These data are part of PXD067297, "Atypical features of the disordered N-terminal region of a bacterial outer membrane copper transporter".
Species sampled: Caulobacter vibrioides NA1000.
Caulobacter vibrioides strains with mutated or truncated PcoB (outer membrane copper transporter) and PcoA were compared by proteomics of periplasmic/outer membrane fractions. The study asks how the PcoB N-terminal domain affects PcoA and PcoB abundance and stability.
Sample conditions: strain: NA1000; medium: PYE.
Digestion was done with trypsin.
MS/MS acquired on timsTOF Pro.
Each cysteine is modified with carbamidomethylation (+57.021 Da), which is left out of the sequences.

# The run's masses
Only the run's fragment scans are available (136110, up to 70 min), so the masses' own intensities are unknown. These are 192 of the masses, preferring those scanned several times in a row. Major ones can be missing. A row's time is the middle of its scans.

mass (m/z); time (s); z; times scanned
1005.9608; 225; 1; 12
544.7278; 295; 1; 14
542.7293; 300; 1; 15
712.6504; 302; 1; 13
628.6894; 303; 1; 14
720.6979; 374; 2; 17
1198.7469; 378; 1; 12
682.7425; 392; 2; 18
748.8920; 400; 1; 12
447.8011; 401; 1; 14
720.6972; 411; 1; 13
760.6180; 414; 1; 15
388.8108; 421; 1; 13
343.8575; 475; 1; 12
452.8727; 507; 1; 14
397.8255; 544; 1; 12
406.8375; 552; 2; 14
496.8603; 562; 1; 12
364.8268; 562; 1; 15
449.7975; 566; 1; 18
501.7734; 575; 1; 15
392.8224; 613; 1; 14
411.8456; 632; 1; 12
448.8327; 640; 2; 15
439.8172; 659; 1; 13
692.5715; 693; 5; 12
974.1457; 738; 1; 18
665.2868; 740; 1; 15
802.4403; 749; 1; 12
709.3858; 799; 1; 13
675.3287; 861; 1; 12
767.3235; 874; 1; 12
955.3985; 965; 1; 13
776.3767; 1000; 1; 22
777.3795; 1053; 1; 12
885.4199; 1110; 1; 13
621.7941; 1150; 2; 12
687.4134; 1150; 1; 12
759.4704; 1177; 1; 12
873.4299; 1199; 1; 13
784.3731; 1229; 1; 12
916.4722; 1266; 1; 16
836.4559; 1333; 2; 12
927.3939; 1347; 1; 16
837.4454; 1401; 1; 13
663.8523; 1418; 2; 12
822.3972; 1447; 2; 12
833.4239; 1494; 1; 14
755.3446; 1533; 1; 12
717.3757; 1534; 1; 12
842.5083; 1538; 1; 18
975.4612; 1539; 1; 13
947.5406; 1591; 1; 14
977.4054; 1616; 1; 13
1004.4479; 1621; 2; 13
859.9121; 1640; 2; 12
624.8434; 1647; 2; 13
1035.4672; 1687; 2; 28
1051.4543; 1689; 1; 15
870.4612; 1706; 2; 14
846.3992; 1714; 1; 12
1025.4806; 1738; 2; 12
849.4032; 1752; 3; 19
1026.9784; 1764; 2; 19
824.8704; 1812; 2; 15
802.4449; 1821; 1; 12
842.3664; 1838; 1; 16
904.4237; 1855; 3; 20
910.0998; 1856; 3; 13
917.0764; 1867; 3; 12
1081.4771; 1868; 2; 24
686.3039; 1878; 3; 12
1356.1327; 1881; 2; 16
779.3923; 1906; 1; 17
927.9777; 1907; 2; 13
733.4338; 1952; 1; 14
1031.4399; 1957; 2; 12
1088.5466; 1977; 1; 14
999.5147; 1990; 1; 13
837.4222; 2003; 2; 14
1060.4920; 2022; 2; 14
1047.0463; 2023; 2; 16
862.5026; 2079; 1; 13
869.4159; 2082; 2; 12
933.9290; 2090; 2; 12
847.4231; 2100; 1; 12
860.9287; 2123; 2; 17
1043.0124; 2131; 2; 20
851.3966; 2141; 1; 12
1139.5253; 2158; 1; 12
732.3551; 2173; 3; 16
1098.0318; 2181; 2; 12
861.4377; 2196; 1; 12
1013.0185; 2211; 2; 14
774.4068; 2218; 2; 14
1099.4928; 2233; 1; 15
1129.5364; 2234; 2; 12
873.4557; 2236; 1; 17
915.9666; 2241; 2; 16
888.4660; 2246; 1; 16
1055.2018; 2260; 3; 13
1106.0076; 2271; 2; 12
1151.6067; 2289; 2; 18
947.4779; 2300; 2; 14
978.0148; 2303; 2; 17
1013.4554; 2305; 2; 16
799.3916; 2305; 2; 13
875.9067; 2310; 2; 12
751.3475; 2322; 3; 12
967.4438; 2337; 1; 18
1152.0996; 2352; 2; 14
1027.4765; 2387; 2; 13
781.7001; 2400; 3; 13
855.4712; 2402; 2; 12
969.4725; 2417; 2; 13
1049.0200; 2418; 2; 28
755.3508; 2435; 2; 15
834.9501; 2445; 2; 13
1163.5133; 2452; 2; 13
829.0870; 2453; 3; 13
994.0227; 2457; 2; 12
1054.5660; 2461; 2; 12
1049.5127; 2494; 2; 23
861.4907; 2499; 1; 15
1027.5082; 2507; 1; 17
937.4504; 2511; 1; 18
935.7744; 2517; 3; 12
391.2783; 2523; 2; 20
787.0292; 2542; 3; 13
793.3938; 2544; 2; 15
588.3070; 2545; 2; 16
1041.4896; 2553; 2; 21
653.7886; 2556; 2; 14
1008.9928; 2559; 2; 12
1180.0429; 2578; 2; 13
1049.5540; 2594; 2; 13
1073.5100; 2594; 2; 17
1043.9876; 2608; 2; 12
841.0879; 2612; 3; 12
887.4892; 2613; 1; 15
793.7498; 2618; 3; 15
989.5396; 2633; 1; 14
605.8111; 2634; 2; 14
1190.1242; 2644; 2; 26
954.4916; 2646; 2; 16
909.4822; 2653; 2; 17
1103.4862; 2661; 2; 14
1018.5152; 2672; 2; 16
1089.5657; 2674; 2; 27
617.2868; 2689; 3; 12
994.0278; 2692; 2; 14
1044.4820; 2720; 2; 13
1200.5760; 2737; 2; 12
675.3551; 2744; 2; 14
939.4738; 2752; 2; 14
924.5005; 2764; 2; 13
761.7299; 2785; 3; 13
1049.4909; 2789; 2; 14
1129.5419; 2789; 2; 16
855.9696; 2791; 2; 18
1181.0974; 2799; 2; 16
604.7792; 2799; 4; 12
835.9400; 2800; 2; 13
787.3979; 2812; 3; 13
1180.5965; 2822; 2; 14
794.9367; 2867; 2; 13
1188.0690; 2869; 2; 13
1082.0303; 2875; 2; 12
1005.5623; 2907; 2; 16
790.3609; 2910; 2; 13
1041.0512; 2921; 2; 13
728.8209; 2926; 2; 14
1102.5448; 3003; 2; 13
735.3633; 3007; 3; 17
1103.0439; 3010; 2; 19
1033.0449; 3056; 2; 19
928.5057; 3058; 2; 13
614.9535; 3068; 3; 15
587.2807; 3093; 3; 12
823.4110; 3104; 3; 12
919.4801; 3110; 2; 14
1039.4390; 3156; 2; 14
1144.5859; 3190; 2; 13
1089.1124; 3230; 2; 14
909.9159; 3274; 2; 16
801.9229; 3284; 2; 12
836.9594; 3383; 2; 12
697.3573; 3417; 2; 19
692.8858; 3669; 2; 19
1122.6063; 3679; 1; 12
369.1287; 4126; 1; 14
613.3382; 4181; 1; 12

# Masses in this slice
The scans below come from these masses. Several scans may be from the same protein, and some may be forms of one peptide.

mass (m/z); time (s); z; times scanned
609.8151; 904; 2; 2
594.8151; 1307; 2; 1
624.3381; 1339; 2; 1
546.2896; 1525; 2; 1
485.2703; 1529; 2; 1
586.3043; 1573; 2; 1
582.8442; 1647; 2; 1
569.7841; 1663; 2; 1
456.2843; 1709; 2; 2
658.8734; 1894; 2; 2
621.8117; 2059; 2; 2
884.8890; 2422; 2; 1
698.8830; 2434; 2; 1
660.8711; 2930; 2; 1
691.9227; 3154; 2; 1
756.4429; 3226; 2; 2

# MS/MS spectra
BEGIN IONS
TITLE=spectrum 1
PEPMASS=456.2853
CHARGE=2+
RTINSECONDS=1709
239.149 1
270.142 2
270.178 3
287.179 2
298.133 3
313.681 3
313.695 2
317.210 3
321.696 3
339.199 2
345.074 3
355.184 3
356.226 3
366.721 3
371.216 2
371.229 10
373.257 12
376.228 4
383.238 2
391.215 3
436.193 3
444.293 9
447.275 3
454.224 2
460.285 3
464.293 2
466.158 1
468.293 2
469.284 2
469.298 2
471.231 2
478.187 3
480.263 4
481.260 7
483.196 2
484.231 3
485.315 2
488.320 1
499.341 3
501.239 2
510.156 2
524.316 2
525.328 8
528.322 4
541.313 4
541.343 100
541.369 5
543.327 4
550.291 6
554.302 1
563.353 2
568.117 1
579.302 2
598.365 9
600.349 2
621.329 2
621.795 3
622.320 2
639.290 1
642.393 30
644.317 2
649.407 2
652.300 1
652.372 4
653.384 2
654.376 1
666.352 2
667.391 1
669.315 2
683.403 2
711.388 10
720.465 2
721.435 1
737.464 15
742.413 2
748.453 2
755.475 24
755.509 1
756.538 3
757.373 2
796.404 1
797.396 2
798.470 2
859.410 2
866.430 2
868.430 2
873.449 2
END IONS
Call: GVLTPAVVR
Est. probability: 99%
Ion assignments: y5 = 541.34; y6 = 642.39; y7 = 755.48; b8 = 737.46; y3 = 373.26; b4 = 371.23; y4 = 444.29; b3 = 270.18; prec-H2O(2+) = 447.28; y3-NH3 = 356.23; y6(2+) = 321.70; y5-NH3 = 524.32; internal TPA = 270.14

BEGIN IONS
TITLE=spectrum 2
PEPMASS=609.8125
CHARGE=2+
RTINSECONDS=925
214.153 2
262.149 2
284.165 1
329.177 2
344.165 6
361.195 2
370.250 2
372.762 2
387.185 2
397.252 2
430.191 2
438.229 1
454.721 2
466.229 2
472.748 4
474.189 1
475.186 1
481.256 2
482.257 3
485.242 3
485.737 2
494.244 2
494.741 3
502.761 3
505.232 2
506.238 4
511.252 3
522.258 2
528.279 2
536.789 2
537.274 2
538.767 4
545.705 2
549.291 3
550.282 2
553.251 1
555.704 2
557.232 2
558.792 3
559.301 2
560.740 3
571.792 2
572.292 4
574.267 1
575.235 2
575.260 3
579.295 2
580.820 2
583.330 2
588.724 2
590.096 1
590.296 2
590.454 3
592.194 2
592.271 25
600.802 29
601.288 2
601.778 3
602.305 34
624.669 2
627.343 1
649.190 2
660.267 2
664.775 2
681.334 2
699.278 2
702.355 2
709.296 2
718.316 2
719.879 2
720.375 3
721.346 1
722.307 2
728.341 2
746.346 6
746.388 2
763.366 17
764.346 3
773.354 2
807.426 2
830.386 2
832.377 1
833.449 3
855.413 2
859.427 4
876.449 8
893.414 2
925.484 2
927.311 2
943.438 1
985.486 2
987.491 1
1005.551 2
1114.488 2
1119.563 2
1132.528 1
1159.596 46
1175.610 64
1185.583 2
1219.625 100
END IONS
Call: not identified

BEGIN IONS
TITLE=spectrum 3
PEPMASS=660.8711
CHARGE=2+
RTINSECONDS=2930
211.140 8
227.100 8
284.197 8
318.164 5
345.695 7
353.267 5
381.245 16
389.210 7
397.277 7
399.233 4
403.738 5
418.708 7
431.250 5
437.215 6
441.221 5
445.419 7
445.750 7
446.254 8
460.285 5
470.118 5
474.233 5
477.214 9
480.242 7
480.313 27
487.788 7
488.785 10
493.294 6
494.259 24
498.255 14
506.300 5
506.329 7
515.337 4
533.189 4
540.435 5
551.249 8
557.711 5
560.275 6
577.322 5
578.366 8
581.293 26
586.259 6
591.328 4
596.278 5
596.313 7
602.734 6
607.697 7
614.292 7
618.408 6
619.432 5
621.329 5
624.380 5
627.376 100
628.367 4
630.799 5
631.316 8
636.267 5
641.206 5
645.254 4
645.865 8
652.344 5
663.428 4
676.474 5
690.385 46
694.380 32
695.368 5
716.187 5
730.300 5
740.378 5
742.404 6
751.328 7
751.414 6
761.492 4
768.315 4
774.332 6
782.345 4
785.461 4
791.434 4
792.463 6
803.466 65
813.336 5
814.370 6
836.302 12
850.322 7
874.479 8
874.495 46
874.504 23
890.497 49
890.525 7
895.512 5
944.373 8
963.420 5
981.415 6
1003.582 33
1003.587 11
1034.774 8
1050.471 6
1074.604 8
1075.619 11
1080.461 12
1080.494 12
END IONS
Call: ISPEAPVPVIAVE
Est. probability: 99%
Ion assignments: y6 = 627.38; b9 = 890.50; b10 = 1003.58; b7 = 694.38; internal PEAPV = 494.26; b5 = 498.26; internal VIA = 284.20; b11 = 1074.60; b5-H2O = 480.24; y4 = 431.25; y3 = 318.16; b8 = 791.43

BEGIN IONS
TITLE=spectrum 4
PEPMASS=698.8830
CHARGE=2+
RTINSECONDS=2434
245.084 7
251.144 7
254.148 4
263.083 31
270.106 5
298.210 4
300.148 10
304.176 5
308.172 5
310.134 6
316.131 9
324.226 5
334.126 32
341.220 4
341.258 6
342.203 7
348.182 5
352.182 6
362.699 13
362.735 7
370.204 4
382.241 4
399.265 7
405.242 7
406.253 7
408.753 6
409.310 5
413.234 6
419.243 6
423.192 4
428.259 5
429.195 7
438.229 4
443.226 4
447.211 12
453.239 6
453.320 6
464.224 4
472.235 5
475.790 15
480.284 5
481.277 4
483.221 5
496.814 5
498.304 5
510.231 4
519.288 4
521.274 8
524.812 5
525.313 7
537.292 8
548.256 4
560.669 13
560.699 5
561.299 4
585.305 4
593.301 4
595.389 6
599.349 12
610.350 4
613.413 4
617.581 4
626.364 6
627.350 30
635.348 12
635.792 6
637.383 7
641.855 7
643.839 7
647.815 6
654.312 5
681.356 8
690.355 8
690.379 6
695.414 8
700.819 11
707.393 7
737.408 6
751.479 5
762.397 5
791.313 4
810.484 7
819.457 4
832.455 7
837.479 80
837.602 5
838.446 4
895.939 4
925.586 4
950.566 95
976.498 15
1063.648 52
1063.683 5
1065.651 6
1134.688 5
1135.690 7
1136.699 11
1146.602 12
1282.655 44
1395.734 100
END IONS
Call: KGQLAEPILLADE
Est. probability: 99%
Ion assignments: b9 = 950.57; b8 = 837.48; b10 = 1063.65; y3 = 334.13; y2 = 263.08; b6 = 627.35; b9(2+) = 475.79; b7(2+) = 362.70; y4 = 447.21; a6 = 599.35; y4-H2O = 429.20; b11 iso1 = 1135.69; b8(2+) = 419.24; prec-NH3(2+) = 690.38; internal PIL = 324.23; b11 = 1134.69; b5 = 498.30; b5-H2O = 480.28; b8-H2O = 819.46; b5-NH3 = 481.28; internal LLA = 298.21

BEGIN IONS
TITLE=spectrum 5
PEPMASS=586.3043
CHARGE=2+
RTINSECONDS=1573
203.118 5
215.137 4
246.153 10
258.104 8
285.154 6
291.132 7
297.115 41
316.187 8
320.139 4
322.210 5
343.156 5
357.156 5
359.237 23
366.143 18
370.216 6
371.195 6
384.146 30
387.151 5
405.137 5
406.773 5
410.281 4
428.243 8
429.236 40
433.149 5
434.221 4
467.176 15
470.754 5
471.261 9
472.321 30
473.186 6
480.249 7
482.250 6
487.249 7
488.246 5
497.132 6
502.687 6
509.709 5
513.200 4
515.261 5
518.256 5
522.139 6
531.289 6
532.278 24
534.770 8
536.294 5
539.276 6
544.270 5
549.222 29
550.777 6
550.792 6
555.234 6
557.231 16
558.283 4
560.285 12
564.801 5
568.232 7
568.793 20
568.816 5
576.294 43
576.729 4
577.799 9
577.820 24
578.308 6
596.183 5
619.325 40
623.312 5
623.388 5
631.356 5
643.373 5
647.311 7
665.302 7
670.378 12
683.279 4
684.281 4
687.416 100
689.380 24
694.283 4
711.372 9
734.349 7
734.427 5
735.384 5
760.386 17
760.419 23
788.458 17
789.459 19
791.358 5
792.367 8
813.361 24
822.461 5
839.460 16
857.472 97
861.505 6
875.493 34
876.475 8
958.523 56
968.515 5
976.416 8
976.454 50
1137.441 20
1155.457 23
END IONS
Call: (-17.03)-QGQSTTNLIAR
Est. probability: 99%
Ion assignments: y6 = 687.42; y8-H2O = 857.47; b3 = 297.12; y8-H2O(2+) = 429.24; y8 = 875.49; y4 = 472.32; b4 = 384.15; b8 = 813.36; y3 = 359.24; b4-H2O = 366.14; y7 = 788.46; b5-H2O = 467.18; y6-NH3 = 670.38; y2 = 246.15; prec-NH3(2+) = 577.80; b6-H2O = 568.23

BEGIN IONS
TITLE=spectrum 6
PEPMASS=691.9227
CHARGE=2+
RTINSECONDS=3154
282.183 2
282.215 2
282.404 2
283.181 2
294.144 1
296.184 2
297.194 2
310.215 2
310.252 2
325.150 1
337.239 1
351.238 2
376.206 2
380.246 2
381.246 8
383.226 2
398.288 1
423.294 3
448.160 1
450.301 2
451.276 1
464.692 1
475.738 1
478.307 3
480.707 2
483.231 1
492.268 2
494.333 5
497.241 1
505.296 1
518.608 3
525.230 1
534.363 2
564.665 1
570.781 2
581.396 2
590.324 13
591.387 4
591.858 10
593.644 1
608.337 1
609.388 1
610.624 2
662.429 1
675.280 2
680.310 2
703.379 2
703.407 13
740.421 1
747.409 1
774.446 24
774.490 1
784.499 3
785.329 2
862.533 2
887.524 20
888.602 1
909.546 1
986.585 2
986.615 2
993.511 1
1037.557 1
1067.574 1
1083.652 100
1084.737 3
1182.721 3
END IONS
Call: LSVPVIALSQLSR
Est. probability: 99%
Ion assignments: y10 = 1083.65; y7 = 774.45; y8 = 887.52; y6 = 703.41; y5 = 590.32; y11(2+) = 591.86; internal PVIA = 381.25; internal PVIAL = 494.33; b6-H2O = 591.39; b5-H2O = 478.31; y11 = 1182.72; b9-H2O = 862.53; b3-H2O = 282.18; y9 = 986.59; internal SVPV = 383.23; a6 = 581.40; b6 = 609.39; b7-H2O = 662.43

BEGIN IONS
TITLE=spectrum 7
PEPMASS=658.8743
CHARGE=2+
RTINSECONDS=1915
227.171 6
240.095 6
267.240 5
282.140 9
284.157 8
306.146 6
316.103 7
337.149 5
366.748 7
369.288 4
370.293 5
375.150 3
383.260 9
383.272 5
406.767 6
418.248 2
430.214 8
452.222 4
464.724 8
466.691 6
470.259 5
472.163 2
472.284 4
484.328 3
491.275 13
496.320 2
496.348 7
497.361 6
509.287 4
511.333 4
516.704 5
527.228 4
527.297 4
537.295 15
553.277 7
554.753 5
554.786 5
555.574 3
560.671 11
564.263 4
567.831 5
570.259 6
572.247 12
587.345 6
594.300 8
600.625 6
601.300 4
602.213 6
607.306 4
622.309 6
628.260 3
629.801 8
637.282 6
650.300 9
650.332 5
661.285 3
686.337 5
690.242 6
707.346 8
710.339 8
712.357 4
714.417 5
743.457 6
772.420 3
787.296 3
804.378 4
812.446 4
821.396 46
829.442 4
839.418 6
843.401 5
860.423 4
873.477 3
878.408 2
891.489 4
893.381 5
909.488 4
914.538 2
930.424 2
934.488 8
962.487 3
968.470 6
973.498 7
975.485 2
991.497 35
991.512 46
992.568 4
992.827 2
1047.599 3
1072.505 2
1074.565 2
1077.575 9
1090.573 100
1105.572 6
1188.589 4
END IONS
Call: LIVGLNTDASVSK
Est. probability: 99%
Ion assignments: y11 = 1090.57; y8 = 821.40; y10 = 991.51; y5 = 491.28; b4 = 383.26; y9 = 934.49; y7 = 707.35; b5 = 496.35; y10-H2O = 973.50; b2 = 227.17; y8-NH3 = 804.38; internal TDAS = 375.15

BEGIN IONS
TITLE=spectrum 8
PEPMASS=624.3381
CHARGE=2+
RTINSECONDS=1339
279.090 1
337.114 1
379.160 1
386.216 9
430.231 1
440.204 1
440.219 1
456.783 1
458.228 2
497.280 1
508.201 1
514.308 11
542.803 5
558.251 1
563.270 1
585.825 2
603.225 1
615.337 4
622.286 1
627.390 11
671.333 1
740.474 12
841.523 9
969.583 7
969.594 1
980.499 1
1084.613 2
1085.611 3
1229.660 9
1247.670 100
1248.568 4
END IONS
Call: YDGATLIKPNR
Est. probability: 99%
Ion assignments: prec = 1247.67; y6 = 740.47; y4 = 514.31; y5 = 627.39; y7 = 841.52; y3 = 386.22; y9 = 969.58; y10(2+) = 542.80; prec-H2O(2+) = 615.34; y10 iso1 = 1085.61; y10 = 1084.61; y4-NH3 = 497.28; y8(2+) = 456.78; b5 = 508.20

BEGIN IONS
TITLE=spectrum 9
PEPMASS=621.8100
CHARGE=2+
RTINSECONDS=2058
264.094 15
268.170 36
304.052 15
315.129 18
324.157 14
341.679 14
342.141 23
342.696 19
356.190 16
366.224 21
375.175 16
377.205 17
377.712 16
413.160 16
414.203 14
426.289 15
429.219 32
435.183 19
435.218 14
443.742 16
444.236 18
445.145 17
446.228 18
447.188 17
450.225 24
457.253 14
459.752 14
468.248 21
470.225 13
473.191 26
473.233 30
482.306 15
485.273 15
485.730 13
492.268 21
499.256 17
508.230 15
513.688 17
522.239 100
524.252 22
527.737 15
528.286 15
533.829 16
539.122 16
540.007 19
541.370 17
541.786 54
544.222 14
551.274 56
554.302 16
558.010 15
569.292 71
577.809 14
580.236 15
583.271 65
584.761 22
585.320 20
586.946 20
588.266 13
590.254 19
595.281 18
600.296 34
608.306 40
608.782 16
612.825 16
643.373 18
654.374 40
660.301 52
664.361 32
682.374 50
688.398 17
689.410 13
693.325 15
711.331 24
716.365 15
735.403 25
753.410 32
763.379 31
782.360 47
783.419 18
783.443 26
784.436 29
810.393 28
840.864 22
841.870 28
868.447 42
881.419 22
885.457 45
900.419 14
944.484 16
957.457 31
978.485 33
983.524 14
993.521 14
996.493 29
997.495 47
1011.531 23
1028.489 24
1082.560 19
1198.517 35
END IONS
Call: LTAPADLADQVE
Est. probability: 99%
Ion assignments: b6 = 569.29; internal PADLAD = 583.27; b6-H2O = 551.27; b7 = 682.37; b9 = 868.45; b3-H2O = 268.17; b10-H2O = 978.49; b8 = 753.41; b7-H2O = 664.36; y9 = 957.46; b10 = 996.49; y4-NH3 = 473.19; b8-H2O = 735.40; y10 = 1028.49; internal ADQ = 315.13; y5-NH3 = 544.22

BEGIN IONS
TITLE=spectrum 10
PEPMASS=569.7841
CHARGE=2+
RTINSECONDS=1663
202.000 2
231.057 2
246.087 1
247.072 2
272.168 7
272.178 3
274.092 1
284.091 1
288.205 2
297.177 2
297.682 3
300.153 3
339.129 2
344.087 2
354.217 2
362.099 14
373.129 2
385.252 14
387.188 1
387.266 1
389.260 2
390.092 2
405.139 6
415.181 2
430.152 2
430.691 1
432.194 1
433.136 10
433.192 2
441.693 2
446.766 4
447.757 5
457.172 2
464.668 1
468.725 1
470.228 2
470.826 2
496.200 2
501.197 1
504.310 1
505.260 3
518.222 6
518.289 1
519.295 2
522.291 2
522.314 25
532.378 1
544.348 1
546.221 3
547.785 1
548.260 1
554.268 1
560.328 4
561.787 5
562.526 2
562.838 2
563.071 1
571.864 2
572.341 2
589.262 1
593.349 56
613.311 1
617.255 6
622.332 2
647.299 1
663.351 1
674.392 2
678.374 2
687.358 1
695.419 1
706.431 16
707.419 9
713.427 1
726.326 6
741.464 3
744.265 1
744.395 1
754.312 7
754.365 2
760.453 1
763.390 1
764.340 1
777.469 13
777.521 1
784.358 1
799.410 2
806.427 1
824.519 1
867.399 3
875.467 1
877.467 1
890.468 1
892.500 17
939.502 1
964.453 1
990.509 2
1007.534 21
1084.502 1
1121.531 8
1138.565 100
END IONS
Call: MDDALAHLPR
Est. probability: 99%
Ion assignments: prec = 1138.57; y5 = 593.35; y4 = 522.31; y9 = 1007.53; y8 = 892.50; y6 = 706.43; b3 = 362.10; y3 = 385.25; y7 = 777.47; b4 = 433.14; y2 = 272.17; b7 = 754.31; a5 = 518.22; b6 = 617.26; a4 = 405.14; b5 = 546.22; b8 = 867.40; internal DAL = 300.15; y5(2+) = 297.18; internal DDAL = 415.18; b2 = 247.07; y9-NH3 = 990.51; b3-H2O = 344.09; a6 = 589.26; b9 = 964.45; y7-NH3 = 760.45; y8-NH3 = 875.47

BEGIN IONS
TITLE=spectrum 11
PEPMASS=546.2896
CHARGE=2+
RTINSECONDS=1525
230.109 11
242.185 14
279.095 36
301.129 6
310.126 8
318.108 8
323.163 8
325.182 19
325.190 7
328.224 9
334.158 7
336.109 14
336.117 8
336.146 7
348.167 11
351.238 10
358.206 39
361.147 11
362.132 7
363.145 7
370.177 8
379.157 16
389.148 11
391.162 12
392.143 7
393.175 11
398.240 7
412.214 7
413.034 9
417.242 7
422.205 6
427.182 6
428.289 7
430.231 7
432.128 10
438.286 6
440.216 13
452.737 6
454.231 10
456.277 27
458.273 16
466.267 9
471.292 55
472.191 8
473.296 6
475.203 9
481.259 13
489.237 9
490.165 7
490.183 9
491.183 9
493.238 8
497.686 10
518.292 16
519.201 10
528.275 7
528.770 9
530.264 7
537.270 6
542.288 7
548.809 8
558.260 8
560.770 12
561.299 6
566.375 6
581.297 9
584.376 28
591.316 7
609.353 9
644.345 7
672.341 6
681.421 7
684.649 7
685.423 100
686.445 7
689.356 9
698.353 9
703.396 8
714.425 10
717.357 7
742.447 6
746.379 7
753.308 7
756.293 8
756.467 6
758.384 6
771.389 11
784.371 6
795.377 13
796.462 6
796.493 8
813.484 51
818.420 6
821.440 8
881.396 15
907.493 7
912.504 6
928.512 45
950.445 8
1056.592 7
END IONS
Against scan 8, this peptide measures about 156.10 Da lighter. Moved by the same mass: that scan's y4 to 358.21 (y3 here), y5 to 471.29 (y4 here), y6 to 584.38 (y5 here), y7 to 685.42 (y6 here), y9 to 813.48 (y8 here).
Call: YDGATLIKPN
Est. probability: 99%
Ion assignments: y6 = 685.42; y4 = 471.29; y8 = 813.48; y9 = 928.51; y3 = 358.21; b2 = 279.10; y5 = 584.38; b4-H2O = 389.15; y2 = 230.11; internal TLI = 328.22; b3 = 336.12; b3-H2O = 318.11; y8-H2O(2+) = 398.24; y7 = 756.47; y8-NH3 = 796.46

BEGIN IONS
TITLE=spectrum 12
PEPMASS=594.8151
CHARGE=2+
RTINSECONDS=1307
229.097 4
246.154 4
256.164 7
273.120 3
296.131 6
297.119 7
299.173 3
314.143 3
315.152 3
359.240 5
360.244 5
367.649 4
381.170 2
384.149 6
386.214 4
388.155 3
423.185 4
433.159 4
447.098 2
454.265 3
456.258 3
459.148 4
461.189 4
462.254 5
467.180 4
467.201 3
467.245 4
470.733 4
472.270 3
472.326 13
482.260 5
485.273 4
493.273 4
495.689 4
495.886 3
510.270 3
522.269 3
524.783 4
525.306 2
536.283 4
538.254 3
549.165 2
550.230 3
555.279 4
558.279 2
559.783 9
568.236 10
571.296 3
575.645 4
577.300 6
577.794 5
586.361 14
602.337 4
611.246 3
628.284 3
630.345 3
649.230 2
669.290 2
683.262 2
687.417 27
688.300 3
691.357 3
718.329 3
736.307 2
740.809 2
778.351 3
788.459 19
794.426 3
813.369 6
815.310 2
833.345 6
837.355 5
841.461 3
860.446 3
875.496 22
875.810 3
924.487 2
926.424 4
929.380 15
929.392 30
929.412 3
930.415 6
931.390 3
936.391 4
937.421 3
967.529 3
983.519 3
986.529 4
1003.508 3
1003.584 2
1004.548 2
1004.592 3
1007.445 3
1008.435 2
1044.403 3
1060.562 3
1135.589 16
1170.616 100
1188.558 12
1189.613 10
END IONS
Relative to scan 5, the neutral mass is about 17.02 Da heavier. The peaks in common include that scan's y2, y3, y4, y6, y7 and y8. Moved by the same mass: scan 5's b3 to 314.14.
Call: QGQSTTNLIAR
Est. probability: 99%
Ion assignments: y6 = 687.42; y8 = 875.50; y7 = 788.46; y5 = 586.36; y4 = 472.33; b3-NH3 = 297.12; b8-NH3 = 813.37; b4-NH3 = 384.15; b3-H2O = 296.13; y3 = 359.24; y9-NH3 = 986.53; y2 = 246.15; y9-H2O(2+) = 493.27; b3 = 314.14; y10 = 1060.56; internal GQS = 273.12; y10-NH3(2+) = 522.27

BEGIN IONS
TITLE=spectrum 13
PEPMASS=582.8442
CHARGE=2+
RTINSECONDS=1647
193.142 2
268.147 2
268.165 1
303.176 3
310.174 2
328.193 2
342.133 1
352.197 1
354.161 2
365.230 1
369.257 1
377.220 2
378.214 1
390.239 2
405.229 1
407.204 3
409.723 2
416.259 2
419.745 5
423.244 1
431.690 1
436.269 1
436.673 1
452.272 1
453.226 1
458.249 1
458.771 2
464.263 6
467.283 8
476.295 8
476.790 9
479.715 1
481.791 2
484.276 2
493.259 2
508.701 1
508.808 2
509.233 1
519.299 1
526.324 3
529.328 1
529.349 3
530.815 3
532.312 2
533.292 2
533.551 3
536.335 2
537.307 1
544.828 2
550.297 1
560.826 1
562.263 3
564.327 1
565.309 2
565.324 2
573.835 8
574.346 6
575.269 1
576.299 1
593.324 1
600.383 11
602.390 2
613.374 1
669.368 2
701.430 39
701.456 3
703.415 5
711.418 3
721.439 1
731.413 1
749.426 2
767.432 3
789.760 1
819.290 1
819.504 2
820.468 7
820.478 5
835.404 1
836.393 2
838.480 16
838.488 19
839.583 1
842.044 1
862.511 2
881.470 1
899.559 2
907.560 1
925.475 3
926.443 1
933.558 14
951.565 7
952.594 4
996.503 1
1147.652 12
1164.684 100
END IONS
Call: NVIHTALLAGR
Est. probability: 99%
Ion assignments: prec = 1164.68; y7 = 701.43; y8 = 838.49; b9 = 933.56; y6 = 600.38; y9(2+) = 476.30; prec-H2O(2+) = 573.84; b9(2+) = 467.28; y9 = 951.57; b4 = 464.26; y8-H2O = 820.48; y8(2+) = 419.75; y5 = 529.35; y3 = 303.18; b8 = 862.51; b3-NH3 = 310.17; b7 = 749.43; b5 = 565.31; b9-NH3(2+) = 458.77; y4 = 416.26; a7 = 721.44; internal IHT = 352.20; a4 = 436.27; b7-H2O = 731.41; b8-NH3(2+) = 423.24

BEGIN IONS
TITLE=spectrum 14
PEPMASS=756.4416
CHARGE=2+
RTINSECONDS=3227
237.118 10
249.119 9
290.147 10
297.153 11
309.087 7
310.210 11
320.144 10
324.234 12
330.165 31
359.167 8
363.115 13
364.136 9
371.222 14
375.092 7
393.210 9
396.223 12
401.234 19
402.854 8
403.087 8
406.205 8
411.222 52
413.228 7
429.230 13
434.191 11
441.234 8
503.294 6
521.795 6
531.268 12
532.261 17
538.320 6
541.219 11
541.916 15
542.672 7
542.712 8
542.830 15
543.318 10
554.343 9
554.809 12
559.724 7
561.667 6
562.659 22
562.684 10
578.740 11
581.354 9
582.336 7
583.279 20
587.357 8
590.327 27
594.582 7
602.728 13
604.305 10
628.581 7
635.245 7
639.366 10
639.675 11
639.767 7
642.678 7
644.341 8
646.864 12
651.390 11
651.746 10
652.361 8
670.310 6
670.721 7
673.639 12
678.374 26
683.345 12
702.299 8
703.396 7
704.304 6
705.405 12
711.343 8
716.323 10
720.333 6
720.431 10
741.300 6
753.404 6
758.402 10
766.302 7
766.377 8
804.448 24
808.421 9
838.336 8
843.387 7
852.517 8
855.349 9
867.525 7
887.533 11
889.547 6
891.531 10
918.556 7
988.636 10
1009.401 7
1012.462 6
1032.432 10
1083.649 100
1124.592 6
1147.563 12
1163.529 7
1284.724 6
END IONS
Relative to scan 6, the neutral mass is about 129.04 Da heavier. Recurring here: scan 6's y5, y6, y8 and y10.
Call: ELSVPVIALSQLSR
Est. probability: 90%
Ion assignments: y10 = 1083.65; b4-H2O = 411.22; b3 = 330.17; y5 = 590.33; b4 = 429.23; internal PVI = 310.21; y8 = 887.53; b7-H2O = 720.43; y6 = 703.40; y4 = 503.29

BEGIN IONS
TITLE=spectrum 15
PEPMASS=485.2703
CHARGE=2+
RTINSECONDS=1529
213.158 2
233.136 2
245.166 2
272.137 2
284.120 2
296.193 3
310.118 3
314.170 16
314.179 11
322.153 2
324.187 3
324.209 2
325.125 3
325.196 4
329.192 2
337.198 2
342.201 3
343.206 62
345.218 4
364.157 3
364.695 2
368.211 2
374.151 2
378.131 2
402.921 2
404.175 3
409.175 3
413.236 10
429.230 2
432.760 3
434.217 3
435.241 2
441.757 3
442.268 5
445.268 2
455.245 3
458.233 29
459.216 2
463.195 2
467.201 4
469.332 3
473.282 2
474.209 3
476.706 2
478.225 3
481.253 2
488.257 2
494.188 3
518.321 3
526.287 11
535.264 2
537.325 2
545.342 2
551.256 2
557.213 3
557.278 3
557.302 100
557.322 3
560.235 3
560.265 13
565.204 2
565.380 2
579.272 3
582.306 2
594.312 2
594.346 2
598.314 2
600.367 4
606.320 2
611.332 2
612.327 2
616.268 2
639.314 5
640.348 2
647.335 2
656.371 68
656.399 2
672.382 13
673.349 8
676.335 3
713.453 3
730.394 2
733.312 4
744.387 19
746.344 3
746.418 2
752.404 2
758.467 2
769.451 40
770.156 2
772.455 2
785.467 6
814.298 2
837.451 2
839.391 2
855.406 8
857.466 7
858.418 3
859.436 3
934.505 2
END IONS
Call: AELVVDPAR
Est. probability: 99%
Ion assignments: y5 = 557.30; y6 = 656.37; y3 = 343.21; y7 = 769.45; y4 = 458.23; b3 = 314.17; b4 = 413.24; y3-H2O = 325.20; internal ELV = 342.20; internal ELV-H2O = 324.19; internal DPA = 284.12; internal LV = 213.16

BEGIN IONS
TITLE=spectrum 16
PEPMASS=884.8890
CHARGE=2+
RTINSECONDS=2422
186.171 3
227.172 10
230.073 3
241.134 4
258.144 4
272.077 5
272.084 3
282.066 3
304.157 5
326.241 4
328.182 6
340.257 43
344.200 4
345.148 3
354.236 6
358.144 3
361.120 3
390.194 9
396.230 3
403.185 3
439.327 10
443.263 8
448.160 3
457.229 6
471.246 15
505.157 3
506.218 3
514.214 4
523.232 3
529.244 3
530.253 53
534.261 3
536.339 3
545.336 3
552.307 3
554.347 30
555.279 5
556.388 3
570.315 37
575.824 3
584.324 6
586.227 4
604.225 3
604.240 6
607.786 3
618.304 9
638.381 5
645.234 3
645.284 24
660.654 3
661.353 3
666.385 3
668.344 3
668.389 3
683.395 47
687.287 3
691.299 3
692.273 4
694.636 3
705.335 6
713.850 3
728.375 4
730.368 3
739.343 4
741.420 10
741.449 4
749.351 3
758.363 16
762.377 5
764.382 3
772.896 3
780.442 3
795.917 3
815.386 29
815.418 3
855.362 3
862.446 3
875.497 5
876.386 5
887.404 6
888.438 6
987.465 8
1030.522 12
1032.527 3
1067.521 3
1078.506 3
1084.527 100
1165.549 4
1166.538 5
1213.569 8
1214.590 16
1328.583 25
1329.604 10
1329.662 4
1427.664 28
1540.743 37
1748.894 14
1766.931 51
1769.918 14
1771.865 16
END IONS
Call: DGGMSGVSTDLMDLDQK
Est. probability: 90%
Ion assignments: y5 = 618.30; y3 = 390.19; b7 = 604.24; prec-NH3(2+) = 876.39; y2-NH3 = 258.14; y10 = 1165.55; b7-H2O = 586.23; y9 = 1078.51; y6 = 749.35; b3 = 230.07; b4 = 361.12; y7 = 862.45
Probable co-eluting peptide: LIIVDEPTAGLDPEER (2+), giving b4 = 439.33; y5 = 645.28; b6 = 683.40; y7 = 815.39; y10 = 1084.53; y11 = 1213.57; y13 = 1427.66; y14 = 1540.74

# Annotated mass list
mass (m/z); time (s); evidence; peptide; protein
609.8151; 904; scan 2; not assigned; -
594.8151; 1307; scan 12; QGQSTTNLIAR; hldE
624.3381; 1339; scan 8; YDGATLIKPNR; hldE
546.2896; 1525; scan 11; YDGATLIKPN; hldE
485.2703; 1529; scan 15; AELVVDPAR; hldE
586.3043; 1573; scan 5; (-17.03)-QGQSTTNLIAR; hldE
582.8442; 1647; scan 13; NVIHTALLAGR; RNA-binding protein, YlxR family (A0A0H3C2L2)
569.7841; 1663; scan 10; MDDALAHLPR; hldE
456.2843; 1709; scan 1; GVLTPAVVR; hldE
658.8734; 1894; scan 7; LIVGLNTDASVSK; hldE
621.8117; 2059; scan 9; LTAPADLADQVE; RNA-binding protein, YlxR family (A0A0H3C2L2)
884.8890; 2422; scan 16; DGGMSGVSTDLMDLDQK; Replicative DNA helicase (A0A0H3C7A8)
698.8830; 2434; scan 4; KGQLAEPILLADE; Replicative DNA helicase (A0A0H3C7A8)
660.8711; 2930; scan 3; ISPEAPVPVIAVE; hldE
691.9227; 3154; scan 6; LSVPVIALSQLSR; Replicative DNA helicase (A0A0H3C7A8)
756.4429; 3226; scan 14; ELSVPVIALSQLSR; Replicative DNA helicase (A0A0H3C7A8)

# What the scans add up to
- Scans 1, 3, 5, 7, 8, 10, 11, 12 and 15: 8 peptides of Bifunctional protein HldE (hldE, Q9A2C5). These scans cover residues 1-10, 36-48, 98-106, 159-167, 192-202, 380-392 and 470-480 of its 483 residues.
- Scans 4, 6, 14 and 16: 4 peptides of Replicative DNA helicase (CCNA_01737, A0A0H3C7A8). These scans cover residues 75-87, 198-214 and 385-398 of its 507 residues.
- Scans 9 and 13: 2 peptides of RNA-binding protein, YlxR family (CCNA_00042, A0A0H3C2L2). These scans cover residues 81-92 and 175-185 of its 216 residues.